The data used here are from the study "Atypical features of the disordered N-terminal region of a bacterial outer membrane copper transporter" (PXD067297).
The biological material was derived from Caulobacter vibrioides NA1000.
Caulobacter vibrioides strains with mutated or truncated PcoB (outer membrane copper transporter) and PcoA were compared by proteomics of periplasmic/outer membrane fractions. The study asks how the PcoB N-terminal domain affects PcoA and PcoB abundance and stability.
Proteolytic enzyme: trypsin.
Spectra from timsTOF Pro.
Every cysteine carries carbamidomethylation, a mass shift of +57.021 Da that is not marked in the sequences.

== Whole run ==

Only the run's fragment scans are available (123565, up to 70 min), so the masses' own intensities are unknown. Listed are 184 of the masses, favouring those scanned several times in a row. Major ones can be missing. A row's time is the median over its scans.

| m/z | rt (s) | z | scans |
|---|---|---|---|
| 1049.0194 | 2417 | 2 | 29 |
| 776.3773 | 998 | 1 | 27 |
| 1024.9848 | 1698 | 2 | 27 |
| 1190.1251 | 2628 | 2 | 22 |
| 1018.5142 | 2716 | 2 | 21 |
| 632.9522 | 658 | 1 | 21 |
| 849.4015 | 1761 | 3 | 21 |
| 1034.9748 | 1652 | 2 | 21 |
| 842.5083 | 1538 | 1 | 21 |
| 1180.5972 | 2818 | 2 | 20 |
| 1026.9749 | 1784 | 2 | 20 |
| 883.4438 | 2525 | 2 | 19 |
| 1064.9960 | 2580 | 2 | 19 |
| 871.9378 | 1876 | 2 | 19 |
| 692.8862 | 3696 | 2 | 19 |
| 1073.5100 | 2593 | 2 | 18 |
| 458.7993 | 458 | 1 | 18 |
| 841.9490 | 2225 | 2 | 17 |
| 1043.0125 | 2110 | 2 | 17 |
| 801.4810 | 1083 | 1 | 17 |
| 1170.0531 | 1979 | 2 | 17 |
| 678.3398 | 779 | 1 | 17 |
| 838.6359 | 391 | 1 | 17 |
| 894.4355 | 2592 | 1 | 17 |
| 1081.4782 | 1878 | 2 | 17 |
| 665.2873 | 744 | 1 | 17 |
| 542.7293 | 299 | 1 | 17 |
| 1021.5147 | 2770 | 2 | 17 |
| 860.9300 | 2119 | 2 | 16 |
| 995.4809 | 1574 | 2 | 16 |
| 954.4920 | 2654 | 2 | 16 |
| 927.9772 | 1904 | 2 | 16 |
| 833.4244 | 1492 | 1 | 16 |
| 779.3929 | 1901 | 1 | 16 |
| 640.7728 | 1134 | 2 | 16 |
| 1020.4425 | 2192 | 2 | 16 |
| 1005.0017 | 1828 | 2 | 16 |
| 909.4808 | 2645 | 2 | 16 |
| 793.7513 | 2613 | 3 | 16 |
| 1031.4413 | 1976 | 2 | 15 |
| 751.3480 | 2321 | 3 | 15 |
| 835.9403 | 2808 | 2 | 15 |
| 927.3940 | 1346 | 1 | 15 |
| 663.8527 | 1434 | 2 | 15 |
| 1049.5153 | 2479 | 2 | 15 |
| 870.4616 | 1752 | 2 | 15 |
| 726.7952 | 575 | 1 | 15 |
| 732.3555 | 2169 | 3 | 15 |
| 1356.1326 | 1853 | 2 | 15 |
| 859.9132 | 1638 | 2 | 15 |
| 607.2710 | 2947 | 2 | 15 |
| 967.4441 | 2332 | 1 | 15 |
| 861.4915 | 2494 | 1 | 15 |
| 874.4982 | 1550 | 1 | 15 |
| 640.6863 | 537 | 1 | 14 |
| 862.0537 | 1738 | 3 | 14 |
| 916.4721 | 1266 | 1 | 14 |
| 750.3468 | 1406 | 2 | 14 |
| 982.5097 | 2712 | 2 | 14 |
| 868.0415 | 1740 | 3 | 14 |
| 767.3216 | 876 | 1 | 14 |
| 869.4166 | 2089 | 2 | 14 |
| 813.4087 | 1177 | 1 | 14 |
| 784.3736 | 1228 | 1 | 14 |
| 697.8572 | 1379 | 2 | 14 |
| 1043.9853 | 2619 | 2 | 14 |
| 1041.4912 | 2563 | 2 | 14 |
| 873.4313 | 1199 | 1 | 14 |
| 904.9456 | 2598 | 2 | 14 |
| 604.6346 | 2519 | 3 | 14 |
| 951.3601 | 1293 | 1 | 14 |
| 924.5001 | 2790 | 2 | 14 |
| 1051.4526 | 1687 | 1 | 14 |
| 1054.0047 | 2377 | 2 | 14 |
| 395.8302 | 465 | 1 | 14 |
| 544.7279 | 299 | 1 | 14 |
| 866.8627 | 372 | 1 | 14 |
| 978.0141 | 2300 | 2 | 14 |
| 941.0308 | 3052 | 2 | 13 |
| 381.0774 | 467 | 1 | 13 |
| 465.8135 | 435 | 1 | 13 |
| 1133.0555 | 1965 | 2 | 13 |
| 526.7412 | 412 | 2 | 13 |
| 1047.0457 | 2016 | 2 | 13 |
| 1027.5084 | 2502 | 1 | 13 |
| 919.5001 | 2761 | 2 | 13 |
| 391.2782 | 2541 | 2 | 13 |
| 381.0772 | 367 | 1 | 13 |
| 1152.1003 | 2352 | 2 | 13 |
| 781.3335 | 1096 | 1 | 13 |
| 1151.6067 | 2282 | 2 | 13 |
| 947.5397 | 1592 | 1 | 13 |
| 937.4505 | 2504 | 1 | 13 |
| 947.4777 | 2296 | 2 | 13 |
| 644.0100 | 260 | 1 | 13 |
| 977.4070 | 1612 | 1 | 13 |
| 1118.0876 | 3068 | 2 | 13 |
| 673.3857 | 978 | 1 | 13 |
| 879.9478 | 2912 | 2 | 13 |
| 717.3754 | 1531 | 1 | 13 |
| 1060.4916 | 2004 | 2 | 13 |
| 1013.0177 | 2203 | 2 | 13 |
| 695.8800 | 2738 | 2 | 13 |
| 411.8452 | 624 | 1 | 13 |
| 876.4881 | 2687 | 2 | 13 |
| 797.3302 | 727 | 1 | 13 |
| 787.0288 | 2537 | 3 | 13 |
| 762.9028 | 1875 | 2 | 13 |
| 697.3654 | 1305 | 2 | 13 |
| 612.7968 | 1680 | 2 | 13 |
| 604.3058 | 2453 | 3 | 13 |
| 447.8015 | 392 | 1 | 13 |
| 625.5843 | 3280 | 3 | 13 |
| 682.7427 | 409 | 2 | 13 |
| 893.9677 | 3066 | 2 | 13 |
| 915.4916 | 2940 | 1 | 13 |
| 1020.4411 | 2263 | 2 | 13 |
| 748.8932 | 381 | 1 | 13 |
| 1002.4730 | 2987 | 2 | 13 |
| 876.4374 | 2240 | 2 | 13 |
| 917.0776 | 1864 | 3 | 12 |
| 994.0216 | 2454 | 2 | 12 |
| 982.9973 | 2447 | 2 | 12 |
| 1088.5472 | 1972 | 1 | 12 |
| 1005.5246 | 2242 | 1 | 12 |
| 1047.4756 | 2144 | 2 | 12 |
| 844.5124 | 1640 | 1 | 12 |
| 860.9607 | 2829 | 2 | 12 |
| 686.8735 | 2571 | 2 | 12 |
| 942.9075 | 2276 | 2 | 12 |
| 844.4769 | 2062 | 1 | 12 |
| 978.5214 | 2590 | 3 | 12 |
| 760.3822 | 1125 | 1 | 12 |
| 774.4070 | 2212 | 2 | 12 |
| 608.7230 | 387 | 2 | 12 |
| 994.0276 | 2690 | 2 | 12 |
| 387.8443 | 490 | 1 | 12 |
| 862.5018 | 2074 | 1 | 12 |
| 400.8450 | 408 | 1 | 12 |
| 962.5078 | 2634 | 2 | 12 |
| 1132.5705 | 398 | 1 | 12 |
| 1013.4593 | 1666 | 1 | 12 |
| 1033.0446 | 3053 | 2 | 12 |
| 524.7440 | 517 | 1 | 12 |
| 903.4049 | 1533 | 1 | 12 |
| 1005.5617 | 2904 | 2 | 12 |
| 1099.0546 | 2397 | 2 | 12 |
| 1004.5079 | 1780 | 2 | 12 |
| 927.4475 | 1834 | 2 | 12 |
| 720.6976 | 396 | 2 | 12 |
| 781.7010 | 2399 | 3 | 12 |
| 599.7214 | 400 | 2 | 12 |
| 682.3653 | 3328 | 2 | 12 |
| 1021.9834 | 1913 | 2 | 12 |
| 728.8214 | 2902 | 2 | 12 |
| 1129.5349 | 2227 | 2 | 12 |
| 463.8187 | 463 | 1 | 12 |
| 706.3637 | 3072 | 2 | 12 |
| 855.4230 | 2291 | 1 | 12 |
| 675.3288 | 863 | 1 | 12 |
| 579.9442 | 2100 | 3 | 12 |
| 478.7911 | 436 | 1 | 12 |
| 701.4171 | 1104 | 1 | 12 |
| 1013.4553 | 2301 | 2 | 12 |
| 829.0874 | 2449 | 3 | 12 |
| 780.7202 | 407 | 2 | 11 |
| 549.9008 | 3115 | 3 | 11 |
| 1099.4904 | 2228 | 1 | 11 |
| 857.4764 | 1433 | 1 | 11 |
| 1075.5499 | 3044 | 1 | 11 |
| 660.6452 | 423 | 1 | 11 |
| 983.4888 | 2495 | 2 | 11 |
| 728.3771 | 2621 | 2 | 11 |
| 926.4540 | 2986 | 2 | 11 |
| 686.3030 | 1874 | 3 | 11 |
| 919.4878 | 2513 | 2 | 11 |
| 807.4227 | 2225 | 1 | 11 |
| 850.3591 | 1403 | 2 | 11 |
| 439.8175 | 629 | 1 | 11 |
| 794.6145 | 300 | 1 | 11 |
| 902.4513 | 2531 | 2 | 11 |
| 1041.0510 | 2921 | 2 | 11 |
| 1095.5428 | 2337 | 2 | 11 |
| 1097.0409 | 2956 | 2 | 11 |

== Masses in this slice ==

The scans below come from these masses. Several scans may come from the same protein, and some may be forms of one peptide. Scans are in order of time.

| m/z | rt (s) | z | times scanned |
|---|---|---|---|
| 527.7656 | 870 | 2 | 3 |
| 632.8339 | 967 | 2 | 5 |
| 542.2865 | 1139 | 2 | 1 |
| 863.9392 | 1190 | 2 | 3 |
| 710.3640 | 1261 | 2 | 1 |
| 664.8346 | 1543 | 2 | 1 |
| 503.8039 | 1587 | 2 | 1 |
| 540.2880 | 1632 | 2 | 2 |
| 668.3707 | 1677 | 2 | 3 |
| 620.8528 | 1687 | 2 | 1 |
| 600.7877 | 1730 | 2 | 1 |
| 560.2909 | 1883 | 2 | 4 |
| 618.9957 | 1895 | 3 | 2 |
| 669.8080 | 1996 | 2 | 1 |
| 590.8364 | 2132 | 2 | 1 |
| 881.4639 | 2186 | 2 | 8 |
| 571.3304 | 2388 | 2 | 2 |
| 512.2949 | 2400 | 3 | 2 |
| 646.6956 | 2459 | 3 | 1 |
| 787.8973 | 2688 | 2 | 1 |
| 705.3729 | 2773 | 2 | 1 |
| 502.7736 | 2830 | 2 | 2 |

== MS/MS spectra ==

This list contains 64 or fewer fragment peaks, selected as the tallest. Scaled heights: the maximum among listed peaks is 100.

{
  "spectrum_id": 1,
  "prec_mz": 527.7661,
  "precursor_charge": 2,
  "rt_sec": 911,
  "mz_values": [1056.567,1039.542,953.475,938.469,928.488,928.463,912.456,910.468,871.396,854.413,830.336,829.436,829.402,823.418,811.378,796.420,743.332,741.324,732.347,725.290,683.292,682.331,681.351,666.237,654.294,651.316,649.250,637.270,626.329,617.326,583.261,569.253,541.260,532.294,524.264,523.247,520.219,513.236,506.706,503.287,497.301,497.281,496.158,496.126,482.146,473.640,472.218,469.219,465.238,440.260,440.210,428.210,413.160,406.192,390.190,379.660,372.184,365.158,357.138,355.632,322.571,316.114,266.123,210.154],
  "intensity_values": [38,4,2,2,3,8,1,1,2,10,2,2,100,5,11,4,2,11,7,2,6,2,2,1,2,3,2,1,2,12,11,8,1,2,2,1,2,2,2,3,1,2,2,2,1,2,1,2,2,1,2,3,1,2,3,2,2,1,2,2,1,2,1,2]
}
Matched peaks:
469.219 → y4
583.261 → y5 +N
654.294 → y6 +A
741.324 → y7 +S
854.413 → y8 +I
953.475 → y9 +V
637.270 → y6-NH3
Possible sequences:
#1 TVISANHQAN 0.90

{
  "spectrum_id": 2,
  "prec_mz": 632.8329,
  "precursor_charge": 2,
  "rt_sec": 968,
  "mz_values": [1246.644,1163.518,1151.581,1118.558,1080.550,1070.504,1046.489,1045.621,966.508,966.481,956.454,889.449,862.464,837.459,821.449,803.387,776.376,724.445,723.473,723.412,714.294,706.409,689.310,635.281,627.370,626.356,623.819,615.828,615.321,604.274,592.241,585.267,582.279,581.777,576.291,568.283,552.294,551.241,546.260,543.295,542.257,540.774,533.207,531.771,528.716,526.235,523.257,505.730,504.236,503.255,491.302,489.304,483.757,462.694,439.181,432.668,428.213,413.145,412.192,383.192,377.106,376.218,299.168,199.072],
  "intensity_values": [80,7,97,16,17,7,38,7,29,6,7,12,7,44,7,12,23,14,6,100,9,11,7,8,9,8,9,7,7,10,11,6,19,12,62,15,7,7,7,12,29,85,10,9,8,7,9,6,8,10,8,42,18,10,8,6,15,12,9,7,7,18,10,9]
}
Matched peaks:
376.218 → y3 +TQK
489.304 → y4 +L
626.356 → y5 +H
723.412 → y6 +P
837.459 → y7 +N
966.508 → y8 +E
483.757 → y8++
1080.550 → y9 +N
540.774 → y9++
1151.581 → y10 +A
576.291 → y10++
299.168 → b3 +LAN
428.213 → b4 +E
542.257 → b5 +N
776.376 → b7 +PH
889.449 → b8 +L
1118.558 → b10 +TQ
531.771 → y9-H2O++
623.819 → precursor-H2O++
Possible sequences:
#1 LANENPHLTQK 0.99

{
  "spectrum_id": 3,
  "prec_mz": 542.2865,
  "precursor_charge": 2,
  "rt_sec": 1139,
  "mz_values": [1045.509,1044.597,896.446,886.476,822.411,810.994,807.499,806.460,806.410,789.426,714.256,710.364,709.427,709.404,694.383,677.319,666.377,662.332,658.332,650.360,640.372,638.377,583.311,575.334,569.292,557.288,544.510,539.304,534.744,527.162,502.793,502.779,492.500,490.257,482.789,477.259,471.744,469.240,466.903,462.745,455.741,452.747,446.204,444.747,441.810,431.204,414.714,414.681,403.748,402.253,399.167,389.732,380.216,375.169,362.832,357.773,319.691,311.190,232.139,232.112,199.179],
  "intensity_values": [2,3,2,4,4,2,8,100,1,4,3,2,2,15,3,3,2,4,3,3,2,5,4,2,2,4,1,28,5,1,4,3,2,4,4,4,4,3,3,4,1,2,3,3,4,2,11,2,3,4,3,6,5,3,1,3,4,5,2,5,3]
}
Matched peaks:
232.139 → y2 +GR
402.253 → y4 +AV
539.304 → y5 +H
638.377 → y6 +V
319.691 → y6++
709.404 → y7 +A
806.460 → y8 +P
375.169 → b3 +NYP
446.204 → b4 +A
789.426 → y8-NH3
575.334 → internal-PAVHAV
Possible sequences:
#1 NYPAVHAVGR 0.99

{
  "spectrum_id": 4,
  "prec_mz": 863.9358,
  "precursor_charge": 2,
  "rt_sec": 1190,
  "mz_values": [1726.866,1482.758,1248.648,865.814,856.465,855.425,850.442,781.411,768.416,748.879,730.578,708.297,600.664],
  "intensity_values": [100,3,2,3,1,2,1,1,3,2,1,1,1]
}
Matched peaks:
768.416 → b7
1248.648 → b12
1482.758 → b14 +PH
781.411 → b15-H2O++
855.425 → precursor-NH3++
1726.866 → precursor
Possible sequences:
#1 FQRPAPAPSQPAPHPE 0.60

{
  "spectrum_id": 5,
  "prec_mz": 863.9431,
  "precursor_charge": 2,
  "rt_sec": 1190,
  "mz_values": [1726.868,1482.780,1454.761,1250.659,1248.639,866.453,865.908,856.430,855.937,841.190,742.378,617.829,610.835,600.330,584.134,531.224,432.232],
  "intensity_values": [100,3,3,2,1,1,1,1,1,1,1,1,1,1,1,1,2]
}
Matched peaks:
432.232 → b3 +FQR
600.330 → b5 +PA
1248.639 → b12
1482.780 → b14 +PH
1454.761 → a14
1726.868 → precursor
Possible sequences:
#1 FQRPAPAPSQPAPHPE 0.45

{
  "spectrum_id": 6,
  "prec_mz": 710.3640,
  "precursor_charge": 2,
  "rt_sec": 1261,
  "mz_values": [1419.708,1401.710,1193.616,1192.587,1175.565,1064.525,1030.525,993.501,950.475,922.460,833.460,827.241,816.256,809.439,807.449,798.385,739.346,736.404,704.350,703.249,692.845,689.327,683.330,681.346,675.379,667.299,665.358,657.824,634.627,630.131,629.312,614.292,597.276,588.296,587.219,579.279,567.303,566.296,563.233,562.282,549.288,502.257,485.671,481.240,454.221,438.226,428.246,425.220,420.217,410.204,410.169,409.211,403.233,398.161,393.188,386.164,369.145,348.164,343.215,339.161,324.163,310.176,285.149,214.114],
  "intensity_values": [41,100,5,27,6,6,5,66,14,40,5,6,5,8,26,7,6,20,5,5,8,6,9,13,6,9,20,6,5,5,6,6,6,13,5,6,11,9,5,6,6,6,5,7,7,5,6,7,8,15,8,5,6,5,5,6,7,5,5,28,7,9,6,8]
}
Matched peaks:
310.176 → y2 +YK
438.226 → y3 +Q
566.296 → y4 +Q
665.358 → y5 +V
736.404 → y6 +A
807.449 → y7 +A
922.460 → y8 +D
993.501 → y9 +A
1064.525 → y10 +A
1192.587 → y11 +Q
1175.565 → y11-NH3
588.296 → y11-NH3++
339.161 → b3-NH3
410.204 → b4-NH3
481.240 → b5-NH3
667.299 → b7-NH3
386.164 → internal-QAAD
Possible sequences:
#1 QVQAADAAVQQYK 0.99

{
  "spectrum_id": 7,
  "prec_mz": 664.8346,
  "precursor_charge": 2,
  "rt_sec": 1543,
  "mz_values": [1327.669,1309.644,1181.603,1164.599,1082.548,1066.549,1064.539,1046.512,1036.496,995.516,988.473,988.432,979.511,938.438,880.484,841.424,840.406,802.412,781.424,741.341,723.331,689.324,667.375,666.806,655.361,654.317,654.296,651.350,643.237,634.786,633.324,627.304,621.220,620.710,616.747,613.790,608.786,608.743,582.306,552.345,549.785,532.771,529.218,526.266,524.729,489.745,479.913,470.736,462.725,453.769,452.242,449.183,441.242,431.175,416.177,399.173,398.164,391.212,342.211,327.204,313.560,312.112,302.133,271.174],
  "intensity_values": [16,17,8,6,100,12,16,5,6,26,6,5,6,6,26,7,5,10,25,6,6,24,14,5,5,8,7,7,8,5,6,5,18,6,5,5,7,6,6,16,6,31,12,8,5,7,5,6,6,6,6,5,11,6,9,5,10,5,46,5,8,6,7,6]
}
Matched peaks:
449.183 → y4
271.174 → b3 +KAA
342.211 → b4 +A
552.345 → b6 +PL
667.375 → b7 +D
781.424 → b8 +N
391.212 → b8++
880.484 → b9 +V
995.516 → b10 +D
1082.548 → b11 +S
1181.603 → b12 +V
431.175 → y4-H2O
489.745 → b10-NH3++
1064.539 → b11-H2O
532.771 → b11-H2O++
1164.599 → b12-NH3
582.306 → b12-H2O++
302.133 → internal-VDS
416.177 → internal-NVDS
Possible sequences:
#1 KAAAPLDNVDSVE 0.99

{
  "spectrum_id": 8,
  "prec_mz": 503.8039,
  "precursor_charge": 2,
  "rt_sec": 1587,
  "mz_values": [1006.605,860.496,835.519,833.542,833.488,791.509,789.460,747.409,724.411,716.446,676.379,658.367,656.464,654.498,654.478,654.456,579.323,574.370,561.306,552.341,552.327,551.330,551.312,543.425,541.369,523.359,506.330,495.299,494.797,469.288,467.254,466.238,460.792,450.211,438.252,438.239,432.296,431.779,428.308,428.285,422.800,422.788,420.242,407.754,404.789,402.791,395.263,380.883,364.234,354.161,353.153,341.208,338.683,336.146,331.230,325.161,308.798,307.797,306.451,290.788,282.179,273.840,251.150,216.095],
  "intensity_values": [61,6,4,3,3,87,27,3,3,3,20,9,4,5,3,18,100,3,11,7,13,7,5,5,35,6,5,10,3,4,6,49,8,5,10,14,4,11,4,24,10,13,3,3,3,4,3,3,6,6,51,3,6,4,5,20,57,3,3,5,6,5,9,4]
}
Matched peaks:
331.230 → y3 +LAK
428.285 → y4 +P
541.369 → y5 +L
654.456 → y6 +I
791.509 → y7 +H
431.779 → y8++ +A
216.095 → b3 +SGA
353.153 → b4 +H
466.238 → b5 +I
579.323 → b6 +L
676.379 → b7 +P
789.460 → b8 +L
860.496 → b9 +A
561.306 → b6-H2O
658.367 → b7-H2O
325.161 → a4
551.330 → a6
494.797 → precursor-H2O++
495.299 → precursor-NH3++
1006.605 → precursor
251.150 → internal-HI
282.179 → internal-PLA
364.234 → internal-HIL
395.263 → internal-LPLA
Possible sequences:
#1 SGAHILPLAK 0.99

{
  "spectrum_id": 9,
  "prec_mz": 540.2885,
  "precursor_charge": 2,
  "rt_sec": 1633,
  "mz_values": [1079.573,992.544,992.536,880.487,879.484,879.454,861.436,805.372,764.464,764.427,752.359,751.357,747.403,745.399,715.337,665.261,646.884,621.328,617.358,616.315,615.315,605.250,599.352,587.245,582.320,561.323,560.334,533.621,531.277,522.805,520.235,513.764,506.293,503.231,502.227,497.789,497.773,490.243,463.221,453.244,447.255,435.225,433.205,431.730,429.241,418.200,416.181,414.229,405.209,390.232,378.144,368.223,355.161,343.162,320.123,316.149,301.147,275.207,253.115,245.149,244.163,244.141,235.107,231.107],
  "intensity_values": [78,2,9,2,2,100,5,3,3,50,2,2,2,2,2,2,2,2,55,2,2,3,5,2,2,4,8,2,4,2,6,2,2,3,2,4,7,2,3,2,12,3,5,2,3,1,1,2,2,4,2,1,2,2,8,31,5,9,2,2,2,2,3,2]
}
Matched peaks:
275.207 → y2 +KK
390.232 → y3 +D
447.255 → y4 +G
560.334 → y5 +I
617.358 → y6 +G
764.427 → y7 +F
879.454 → y8 +D
992.544 → y9 +L
316.149 → b3 +SLD
463.221 → b4 +F
520.235 → b5 +G
805.372 → b8 +IGD
429.241 → y4-H2O
599.352 → y6-H2O
747.403 → y7-NH3
861.436 → y8-H2O
502.227 → b5-H2O
615.315 → b6-H2O
435.225 → a4
531.277 → precursor-H2O++
1079.573 → precursor
301.147 → internal-GDK
320.123 → internal-DFG
343.162 → internal-GIGD
433.205 → internal-LDFG
Possible sequences:
#1 SLDFGIGDKK 0.99

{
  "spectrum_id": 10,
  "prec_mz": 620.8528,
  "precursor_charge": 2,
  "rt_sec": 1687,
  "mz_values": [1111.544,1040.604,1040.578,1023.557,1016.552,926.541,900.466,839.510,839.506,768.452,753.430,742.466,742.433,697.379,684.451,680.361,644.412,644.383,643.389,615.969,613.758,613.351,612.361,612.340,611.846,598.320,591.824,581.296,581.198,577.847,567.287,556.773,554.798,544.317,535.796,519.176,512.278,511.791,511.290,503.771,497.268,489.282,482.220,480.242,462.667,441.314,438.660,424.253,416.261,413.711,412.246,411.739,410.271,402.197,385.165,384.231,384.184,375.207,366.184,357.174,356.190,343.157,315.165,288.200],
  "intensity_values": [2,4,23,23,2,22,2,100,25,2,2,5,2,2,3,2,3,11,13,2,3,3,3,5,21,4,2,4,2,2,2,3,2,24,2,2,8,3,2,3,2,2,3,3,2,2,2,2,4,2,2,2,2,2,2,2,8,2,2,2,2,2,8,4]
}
Matched peaks:
288.200 → y2 +LR
416.261 → y3 +Q
544.317 → y4 +Q
643.389 → y5 +V
742.466 → y6 +V
839.510 → y7 +P
926.541 → y8 +S
1040.578 → y9 +N
315.165 → b3 +SLN
402.197 → b4 +S
598.320 → b6 +PV
697.379 → b7 +V
411.739 → y7-NH3++
1023.557 → y9-NH3
511.791 → y9-H2O++
512.278 → y9-NH3++
384.184 → b4-H2O
385.165 → b4-NH3
482.220 → b5-NH3
581.296 → b6-NH3
680.361 → b7-NH3
611.846 → precursor-H2O++
612.340 → precursor-NH3++
356.190 → internal-VQQ
424.253 → internal-PVVQ
Possible sequences:
#1 SLNSPVVQQLR 0.99

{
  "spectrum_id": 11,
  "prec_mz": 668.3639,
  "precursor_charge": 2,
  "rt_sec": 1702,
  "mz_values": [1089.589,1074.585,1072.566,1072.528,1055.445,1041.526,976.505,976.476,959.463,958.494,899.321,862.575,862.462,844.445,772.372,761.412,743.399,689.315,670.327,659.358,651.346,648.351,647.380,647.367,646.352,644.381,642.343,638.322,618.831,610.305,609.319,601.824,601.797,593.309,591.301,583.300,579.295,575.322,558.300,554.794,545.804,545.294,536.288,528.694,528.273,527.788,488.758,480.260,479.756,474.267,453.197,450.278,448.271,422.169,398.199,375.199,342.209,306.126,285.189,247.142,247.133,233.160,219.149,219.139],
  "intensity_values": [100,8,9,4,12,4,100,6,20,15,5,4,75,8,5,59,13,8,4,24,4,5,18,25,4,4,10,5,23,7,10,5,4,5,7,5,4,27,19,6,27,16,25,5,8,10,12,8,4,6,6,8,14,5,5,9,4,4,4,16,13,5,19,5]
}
Matched peaks:
448.271 → y4
647.367 → y6 +AQ
761.412 → y7 +N
862.462 → y8 +T
976.505 → y9 +N
488.758 → y9++
1089.589 → y10 +L
545.294 → y10++
618.831 → y11++ +F
247.142 → b2 +VF
474.267 → b4 +LN
575.322 → b5 +T
743.399 → y7-H2O
844.445 → y8-H2O
958.494 → y9-H2O
959.463 → y9-NH3
479.756 → y9-H2O++
1072.566 → y10-NH3
536.288 → y10-H2O++
558.300 → b5-NH3
219.149 → a2
659.358 → precursor-H2O++
375.199 → internal-FLN
Possible sequences:
#1 VFLNTNAQSTLK 0.99

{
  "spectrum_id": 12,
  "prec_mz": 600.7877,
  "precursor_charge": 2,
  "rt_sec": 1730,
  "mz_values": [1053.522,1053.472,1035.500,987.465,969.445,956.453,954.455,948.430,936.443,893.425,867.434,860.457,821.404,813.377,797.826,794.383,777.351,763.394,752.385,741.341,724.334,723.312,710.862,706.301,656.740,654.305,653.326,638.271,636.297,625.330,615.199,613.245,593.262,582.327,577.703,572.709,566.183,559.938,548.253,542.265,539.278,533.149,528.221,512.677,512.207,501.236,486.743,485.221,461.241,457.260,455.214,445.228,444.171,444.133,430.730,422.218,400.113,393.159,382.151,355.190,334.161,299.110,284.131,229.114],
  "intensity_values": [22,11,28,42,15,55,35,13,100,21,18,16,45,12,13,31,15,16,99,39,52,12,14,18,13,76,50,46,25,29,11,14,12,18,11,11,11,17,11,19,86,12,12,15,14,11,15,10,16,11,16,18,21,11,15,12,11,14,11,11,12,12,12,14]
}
Compared with scan 7, this peptide measures about 128.09 Da lighter. Shifted by that mass: scan 7's b7 to 539.278 (b6 here), b8 to 653.326 (b7 here), b9 to 752.385 (b8 here), b11 to 954.455 (b10 here), b12 to 1053.522 (b11 here).
Matched peaks:
334.161 → y3 +SVE
548.253 → y5 +VD
987.465 → y9
539.278 → b6
653.326 → b7 +N
752.385 → b8 +V
954.455 → b10 +DS
1053.522 → b11 +V
969.445 → y9-H2O
636.297 → b7-NH3
936.443 → b10-H2O
1035.500 → b11-H2O
625.330 → a7
444.171 → internal-DNVD
654.305 → internal-PLDNVD
Possible sequences:
#1 AAAPLDNVDSVE 0.99

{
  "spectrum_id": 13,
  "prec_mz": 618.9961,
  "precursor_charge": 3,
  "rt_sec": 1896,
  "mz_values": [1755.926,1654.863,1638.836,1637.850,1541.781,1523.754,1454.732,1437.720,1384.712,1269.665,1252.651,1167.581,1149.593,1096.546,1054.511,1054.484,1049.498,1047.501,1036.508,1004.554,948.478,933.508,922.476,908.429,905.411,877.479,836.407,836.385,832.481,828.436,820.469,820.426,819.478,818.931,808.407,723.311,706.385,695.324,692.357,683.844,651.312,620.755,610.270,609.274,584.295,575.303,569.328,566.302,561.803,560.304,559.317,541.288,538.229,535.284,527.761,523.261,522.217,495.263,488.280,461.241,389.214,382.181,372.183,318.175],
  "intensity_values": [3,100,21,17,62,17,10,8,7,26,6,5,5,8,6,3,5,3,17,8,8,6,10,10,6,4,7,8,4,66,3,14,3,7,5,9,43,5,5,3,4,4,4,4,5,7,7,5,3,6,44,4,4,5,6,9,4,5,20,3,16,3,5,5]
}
Relative to scan 1, the neutral mass is about 800.45 Da heavier. Moved by the same mass: that scan's y4 to 1269.665 (y12 here), y6 to 1454.732 (y14 here), y7 to 1541.781 (y15 here), y8 to 1654.863 (y16 here).
Matched peaks:
318.175 → y3 +NGK
389.214 → y4 +A
488.280 → y5 +V
559.317 → y6 +A
706.385 → y7 +F
819.478 → y8 +L
933.508 → y9 +N
1004.554 → y10 +A
1269.665 → y12 +HQ
692.357 → y13++ +N
1454.732 → y14 +A
1541.781 → y15 +S
1654.863 → y16 +I
877.479 → y17++ +V
922.476 → b9
1036.508 → b10 +N
1149.593 → b11 +L
575.303 → b11++
372.183 → y4-NH3
1252.651 → y12-NH3
683.844 → y13-NH3++
1437.720 → y14-NH3
1523.754 → y15-H2O
1637.850 → y16-NH3
818.931 → y16-H2O++
566.302 → b11-H2O++
Possible sequences:
#1 TVISANHQANLFAVANGK 0.99

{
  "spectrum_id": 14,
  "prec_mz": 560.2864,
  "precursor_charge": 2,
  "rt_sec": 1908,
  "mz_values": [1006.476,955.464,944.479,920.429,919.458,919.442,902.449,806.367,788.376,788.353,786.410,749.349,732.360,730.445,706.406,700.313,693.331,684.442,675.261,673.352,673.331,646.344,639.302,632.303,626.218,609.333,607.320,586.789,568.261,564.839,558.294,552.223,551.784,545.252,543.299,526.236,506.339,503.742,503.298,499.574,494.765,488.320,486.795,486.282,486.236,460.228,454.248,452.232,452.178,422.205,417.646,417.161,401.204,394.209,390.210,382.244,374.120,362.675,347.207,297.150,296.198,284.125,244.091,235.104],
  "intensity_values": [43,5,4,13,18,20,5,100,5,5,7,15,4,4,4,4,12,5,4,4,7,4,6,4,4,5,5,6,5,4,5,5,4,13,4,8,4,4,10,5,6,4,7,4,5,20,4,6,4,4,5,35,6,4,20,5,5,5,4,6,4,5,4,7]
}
Matched peaks:
417.161 → y4
545.252 → y5 +K
749.349 → y7 +GF
806.367 → y8 +G
919.458 → y9 +I
460.228 → y9++
1006.476 → y10 +S
503.742 → y10++
788.353 → y8-H2O
296.198 → b3-H2O
551.784 → precursor-NH3++
284.125 → internal-PAD
390.210 → internal-GGFK
Possible sequences:
#1 LSIGGFKPADD 0.99

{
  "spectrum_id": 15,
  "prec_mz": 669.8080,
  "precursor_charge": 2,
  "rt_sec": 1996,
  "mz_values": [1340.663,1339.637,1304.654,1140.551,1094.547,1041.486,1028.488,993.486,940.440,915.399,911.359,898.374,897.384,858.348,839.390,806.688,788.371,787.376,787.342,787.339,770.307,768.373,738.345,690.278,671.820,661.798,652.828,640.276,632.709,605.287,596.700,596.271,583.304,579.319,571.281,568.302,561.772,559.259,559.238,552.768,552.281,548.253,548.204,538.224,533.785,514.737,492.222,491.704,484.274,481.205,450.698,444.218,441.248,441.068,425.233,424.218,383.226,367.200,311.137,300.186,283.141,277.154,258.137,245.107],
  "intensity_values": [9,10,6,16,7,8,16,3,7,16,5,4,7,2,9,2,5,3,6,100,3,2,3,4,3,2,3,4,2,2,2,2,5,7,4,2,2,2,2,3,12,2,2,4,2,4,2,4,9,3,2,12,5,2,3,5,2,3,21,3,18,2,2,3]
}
Matched peaks:
444.218 → y4
559.238 → y5 +D
690.278 → y6 +M
787.342 → y7 +P
915.399 → y8 +Q
1028.488 → y9 +L
514.737 → y9++
596.271 → y10++ +Y
311.137 → b2 +FY
424.218 → b3 +L
552.281 → b4 +Q
770.307 → y7-NH3
897.384 → y8-H2O
898.374 → y8-NH3
283.141 → a2
Possible sequences:
#1 FYLQPMDGPDR 0.99

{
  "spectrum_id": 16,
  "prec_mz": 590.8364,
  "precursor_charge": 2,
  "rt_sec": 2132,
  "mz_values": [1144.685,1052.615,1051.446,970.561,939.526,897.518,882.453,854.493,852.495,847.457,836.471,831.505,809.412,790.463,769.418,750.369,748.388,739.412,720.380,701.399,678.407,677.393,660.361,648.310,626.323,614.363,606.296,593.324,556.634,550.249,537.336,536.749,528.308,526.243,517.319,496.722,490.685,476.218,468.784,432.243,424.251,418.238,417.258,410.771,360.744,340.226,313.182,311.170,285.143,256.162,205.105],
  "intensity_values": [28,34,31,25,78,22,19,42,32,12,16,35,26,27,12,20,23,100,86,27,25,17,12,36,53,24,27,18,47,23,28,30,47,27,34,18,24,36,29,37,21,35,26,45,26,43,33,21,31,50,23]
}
Matched peaks:
626.323 → y5
739.412 → y6 +L
852.495 → y7 +L
939.526 → y8 +S
1052.615 → y9 +I
897.518 → b9
418.238 → y7-NH3++
311.170 → b4-H2O
424.251 → b5-H2O
537.336 → b6-H2O
Possible sequences:
#1 GAISLLNDLHK 0.99

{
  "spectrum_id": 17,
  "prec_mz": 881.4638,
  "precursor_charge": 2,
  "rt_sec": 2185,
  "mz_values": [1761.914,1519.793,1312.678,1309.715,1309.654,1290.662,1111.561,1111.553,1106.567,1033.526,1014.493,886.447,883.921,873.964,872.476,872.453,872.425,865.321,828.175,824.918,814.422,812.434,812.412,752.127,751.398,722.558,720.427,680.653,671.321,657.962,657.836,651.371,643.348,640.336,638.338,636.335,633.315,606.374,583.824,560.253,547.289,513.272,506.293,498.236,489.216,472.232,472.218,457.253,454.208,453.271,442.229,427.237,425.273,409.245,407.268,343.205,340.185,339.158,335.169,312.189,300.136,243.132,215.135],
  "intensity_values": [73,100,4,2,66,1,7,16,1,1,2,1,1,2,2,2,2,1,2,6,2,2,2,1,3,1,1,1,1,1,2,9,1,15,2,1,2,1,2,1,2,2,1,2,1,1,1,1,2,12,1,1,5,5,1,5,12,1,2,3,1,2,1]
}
Matched peaks:
343.205 → y3 +PAR
640.336 → y6 +PAE
812.434 → y8 +AT
442.229 → y9++ +A
1014.493 → y10 +M
1111.553 → y11 +P
1309.654 → y13 +PT
1519.793 → y15 +PL
824.918 → y16++ +E
243.132 → b2 +IE
340.185 → b3 +P
453.271 → b4 +L
651.371 → b6 +PT
1290.662 → b13
751.398 → y15-H2O++
312.189 → a3
425.273 → a4
872.453 → precursor-H2O++
1761.914 → precursor
300.136 → internal-PMA
409.245 → internal-PLPT
472.218 → internal-PMAAT
498.236 → internal-PTPMA
506.293 → internal-PLPTP
Possible sequences:
#1 IEPLPTPMAATPAEPAR 0.99

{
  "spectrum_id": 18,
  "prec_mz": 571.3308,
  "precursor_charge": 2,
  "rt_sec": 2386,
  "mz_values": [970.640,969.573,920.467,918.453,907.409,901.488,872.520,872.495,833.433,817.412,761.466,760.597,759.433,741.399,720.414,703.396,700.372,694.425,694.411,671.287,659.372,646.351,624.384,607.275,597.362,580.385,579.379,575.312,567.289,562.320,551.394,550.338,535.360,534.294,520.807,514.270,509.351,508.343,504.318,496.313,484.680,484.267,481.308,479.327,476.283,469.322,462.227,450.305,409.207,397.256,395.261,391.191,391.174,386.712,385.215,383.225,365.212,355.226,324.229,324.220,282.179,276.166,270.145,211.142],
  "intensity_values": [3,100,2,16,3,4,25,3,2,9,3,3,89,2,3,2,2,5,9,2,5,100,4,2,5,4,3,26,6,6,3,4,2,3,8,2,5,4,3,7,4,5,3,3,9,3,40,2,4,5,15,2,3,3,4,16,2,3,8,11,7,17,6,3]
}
Matched peaks:
276.166 → y2 +TR
391.191 → y3 +D
462.227 → y4 +A
575.312 → y5 +I
646.351 → y6 +A
759.433 → y7 +L
872.520 → y8 +L
969.573 → y9 +P
520.807 → y10++ +A
270.145 → b3 +TAP
383.225 → b4 +L
496.313 → b5 +L
476.283 → y9-H2O++
365.212 → b4-H2O
562.320 → precursor-H2O++
211.142 → internal-PL
282.179 → internal-APL
324.229 → internal-PLL
395.261 → internal-APLL
Possible sequences:
#1 TAPLLAIADTR 0.99

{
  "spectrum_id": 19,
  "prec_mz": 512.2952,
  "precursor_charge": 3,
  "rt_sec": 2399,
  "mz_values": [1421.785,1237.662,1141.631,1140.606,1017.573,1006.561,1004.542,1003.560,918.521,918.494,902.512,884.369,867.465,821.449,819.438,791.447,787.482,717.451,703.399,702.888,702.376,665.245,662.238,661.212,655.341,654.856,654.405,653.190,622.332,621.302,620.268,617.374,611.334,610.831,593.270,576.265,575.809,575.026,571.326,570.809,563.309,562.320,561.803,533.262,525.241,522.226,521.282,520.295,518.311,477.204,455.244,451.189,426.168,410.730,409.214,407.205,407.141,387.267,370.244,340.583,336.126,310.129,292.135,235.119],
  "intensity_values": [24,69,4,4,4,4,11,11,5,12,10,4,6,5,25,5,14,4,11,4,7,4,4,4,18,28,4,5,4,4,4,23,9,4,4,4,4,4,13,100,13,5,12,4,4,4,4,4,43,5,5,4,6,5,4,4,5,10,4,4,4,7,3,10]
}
Matched peaks:
387.267 → y3 +LVR
518.311 → y4 +M
617.374 → y5 +V
787.482 → y7 +AV
902.512 → y8 +D
1003.560 → y9 +T
1140.606 → y10 +H
570.809 → y10++
1237.662 → y11 +P
654.856 → y12++ +A
1421.785 → y13 +L
819.438 → b8
918.494 → b9 +V
1017.573 → b10 +V
370.244 → y3-NH3
561.803 → y10-H2O++
610.831 → y11-NH3++
702.888 → y13-NH3++
622.332 → b12-H2O++
235.119 → internal-PH
407.205 → internal-APHT
451.189 → internal-PHTD
522.226 → internal-PHTDA
Possible sequences:
#1 ILAPHTDAVVMLVR 0.99

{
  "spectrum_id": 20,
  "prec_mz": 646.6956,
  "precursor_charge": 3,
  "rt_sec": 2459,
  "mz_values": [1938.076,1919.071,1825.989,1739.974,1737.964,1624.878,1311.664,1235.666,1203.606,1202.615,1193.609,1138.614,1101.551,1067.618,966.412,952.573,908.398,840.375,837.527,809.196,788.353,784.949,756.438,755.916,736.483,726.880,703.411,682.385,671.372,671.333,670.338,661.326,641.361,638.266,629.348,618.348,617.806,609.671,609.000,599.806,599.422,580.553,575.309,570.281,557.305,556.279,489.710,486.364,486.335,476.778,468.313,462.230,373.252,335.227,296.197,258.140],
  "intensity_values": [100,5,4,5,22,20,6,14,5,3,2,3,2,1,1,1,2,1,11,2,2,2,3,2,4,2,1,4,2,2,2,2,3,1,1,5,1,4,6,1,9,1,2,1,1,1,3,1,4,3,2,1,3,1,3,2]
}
Relative to scan 14, the neutral mass is about 818.51 Da heavier. Shifted by that mass: that scan's y4 to 1235.666 (y11 here), y8 to 1624.878 (y15 here), y9 to 1737.964 (y16 here).
Matched peaks:
373.252 → y3 +VVR
486.335 → y4 +L
599.422 → y5 +L
736.483 → y6 +H
837.527 → y7 +T
952.573 → y8 +D
476.778 → y8++
1138.614 → y10 +AD
1235.666 → y11 +P
618.348 → y11++
682.385 → y12++ +K
755.916 → y13++ +F
1624.878 → y15 +GG
1737.964 → y16 +I
609.000 → y17+++ +S
575.309 → b6
703.411 → b7 +K
1101.551 → b11
1202.615 → b12 +T
670.338 → b13++ +H
726.880 → b14++ +L
296.197 → b3-H2O
557.305 → b6-H2O
661.326 → b13-H2O++
1938.076 → precursor
Possible sequences:
#1 LSIGGFKPADDTHLLVVR 0.99

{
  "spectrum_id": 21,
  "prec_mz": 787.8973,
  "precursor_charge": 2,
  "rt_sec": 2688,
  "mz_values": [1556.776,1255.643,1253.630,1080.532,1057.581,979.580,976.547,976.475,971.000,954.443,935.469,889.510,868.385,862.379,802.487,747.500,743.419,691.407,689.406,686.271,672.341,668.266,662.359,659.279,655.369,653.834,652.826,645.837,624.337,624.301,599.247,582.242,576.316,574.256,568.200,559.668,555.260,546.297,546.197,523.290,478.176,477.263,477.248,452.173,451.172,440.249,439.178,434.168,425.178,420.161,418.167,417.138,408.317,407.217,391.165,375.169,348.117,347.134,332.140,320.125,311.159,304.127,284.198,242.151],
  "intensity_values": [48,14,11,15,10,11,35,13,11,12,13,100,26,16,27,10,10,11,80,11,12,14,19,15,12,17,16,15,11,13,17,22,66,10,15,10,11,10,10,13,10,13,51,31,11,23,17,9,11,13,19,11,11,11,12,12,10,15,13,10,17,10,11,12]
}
Matched peaks:
477.248 → y5
576.316 → y6 +V
689.406 → y7 +I
802.487 → y8 +L
889.510 → y9 +S
976.547 → y10 +S
599.247 → b5
686.271 → b6 +S
304.127 → b3-H2O
418.167 → b4-H2O
668.266 → b6-H2O
868.385 → b8-H2O
1080.532 → b10-H2O
284.198 → internal-IVA
452.173 → internal-SSNY
Possible sequences:
#1 FSSNYSSLIVAMGAK 0.90

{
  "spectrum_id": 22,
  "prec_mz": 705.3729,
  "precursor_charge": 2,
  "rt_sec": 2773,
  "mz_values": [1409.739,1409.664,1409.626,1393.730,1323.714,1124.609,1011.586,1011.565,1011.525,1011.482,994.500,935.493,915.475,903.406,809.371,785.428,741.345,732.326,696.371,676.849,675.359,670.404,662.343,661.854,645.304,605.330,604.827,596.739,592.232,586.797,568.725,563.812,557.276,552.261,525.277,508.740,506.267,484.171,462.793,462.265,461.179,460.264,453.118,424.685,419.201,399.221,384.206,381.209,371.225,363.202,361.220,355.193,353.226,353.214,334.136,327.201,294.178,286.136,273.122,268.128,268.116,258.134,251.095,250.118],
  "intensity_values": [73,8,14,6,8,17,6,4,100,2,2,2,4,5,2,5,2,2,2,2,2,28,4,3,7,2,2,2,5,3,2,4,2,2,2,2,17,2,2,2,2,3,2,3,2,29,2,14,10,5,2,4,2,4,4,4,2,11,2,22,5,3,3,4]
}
Matched peaks:
460.264 → y3 +VWR
670.404 → y5 +PL
785.428 → y6 +D
1011.525 → y8 +PE
506.267 → y8++
1124.609 → y9 +L
661.854 → y11++ +PT
286.136 → b3 +SPT
399.221 → b4 +L
384.206 → y6-H2O++
994.500 → y8-NH3
604.827 → y10-NH3++
268.128 → b3-H2O
381.209 → b4-H2O
371.225 → a4
696.371 → precursor-H2O++
1409.739 → precursor
605.330 → y10-NH3++ 13C
Possible sequences:
#1 SPTLPEDPLVWR 0.50
#2 SPTLPEDPIVWR 0.50
The sequence fits with Ile and with Leu.

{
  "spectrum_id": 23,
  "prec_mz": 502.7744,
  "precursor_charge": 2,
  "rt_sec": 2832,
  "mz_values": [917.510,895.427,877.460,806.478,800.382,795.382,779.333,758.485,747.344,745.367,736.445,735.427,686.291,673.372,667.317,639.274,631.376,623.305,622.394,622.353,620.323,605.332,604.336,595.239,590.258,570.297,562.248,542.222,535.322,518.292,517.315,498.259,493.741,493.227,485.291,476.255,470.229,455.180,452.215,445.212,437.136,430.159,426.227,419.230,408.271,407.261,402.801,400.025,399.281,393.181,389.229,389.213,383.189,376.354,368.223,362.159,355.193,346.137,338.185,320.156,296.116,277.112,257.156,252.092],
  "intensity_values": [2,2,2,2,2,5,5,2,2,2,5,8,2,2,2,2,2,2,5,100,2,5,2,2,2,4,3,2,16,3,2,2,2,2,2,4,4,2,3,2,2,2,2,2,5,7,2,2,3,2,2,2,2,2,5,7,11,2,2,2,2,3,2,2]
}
Matched peaks:
407.261 → y3 +FLK
535.322 → y4 +Q
622.353 → y5 +S
735.427 → y6 +I
368.223 → y6++
806.478 → y7 +A
383.189 → b4
470.229 → b5 +S
517.315 → y4-H2O
518.292 → y4-NH3
604.336 → y5-H2O
605.332 → y5-NH3
452.215 → b5-H2O
Possible sequences:
#1 [Gln->pyro-Glu]-QSAISQFLK 0.99

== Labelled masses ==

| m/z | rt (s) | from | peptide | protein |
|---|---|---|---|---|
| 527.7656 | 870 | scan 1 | TVISANHQAN | Phosphonates-binding protein (A0A0H3C4D8) |
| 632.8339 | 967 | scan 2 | LANENPHLTQK | ihfB |
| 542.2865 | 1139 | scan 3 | NYPAVHAVGR | Leucyl aminopeptidase (A0A0H3CDR6) |
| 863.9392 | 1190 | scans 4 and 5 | FQRPAPAPSQPAPHPE (uncertain) | bacA, if the peptide is right |
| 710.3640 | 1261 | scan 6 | QVQAADAAVQQYK | non-specific protein-tyrosine kinase (A0A0H3C4L4) |
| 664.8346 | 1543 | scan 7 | KAAAPLDNVDSVE | non-specific protein-tyrosine kinase (A0A0H3C4L4) |
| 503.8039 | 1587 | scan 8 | SGAHILPLAK | non-specific protein-tyrosine kinase (A0A0H3C4L4) |
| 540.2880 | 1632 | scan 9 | SLDFGIGDKK | Phosphonates-binding protein (A0A0H3C4D8) |
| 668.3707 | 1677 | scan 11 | VFLNTNAQSTLK | ruvC |
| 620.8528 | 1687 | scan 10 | SLNSPVVQQLR | non-specific protein-tyrosine kinase (A0A0H3C4L4) |
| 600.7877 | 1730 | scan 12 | AAAPLDNVDSVE | non-specific protein-tyrosine kinase (A0A0H3C4L4) |
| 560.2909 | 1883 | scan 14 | LSIGGFKPADD | Phosphonates-binding protein (A0A0H3C4D8) |
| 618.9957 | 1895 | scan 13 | TVISANHQANLFAVANGK | Phosphonates-binding protein (A0A0H3C4D8) |
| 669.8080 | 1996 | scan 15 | FYLQPMDGPDR | queE |
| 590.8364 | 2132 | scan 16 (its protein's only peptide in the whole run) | GAISLLNDLHK | PepSY-associated transmembrane protein (A0A0H3CCE6) (rests on one peptide) |
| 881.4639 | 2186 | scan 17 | IEPLPTPMAATPAEPAR | bacA |
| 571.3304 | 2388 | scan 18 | TAPLLAIADTR | non-specific protein-tyrosine kinase (A0A0H3C4L4) |
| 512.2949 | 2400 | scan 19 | ILAPHTDAVVMLVR | non-specific protein-tyrosine kinase (A0A0H3C4L4) |
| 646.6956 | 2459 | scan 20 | LSIGGFKPADDTHLLVVR | Phosphonates-binding protein (A0A0H3C4D8) |
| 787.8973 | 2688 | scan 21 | FSSNYSSLIVAMGAK | Phosphonates-binding protein (A0A0H3C4D8) |
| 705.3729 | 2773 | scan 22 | SPTLPEDPLVWR (I or L uncertain) | Phosphonates-binding protein (A0A0H3C4D8) |
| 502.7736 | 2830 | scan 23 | [Gln->pyro-Glu]-QSAISQFLK | non-specific protein-tyrosine kinase (A0A0H3C4L4) |

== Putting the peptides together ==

- Scans 1, 9, 13, 14, 20, 21 and 22: 7 peptides of Phosphonates-binding protein (CCNA_00367, A0A0H3C4D8). These scans cover residues 71-85, 145-154, 180-197, 228-239 and 275-292 of its 341 residues.
- Scans 6, 7, 8, 10, 12, 18, 19 and 23: 8 peptides of non-specific protein-tyrosine kinase (CCNA_00163, A0A0H3C4L4). These scans cover residues 138-150, 229-241, 299-309, 583-591, 617-626 and 658-682 of its 739 residues.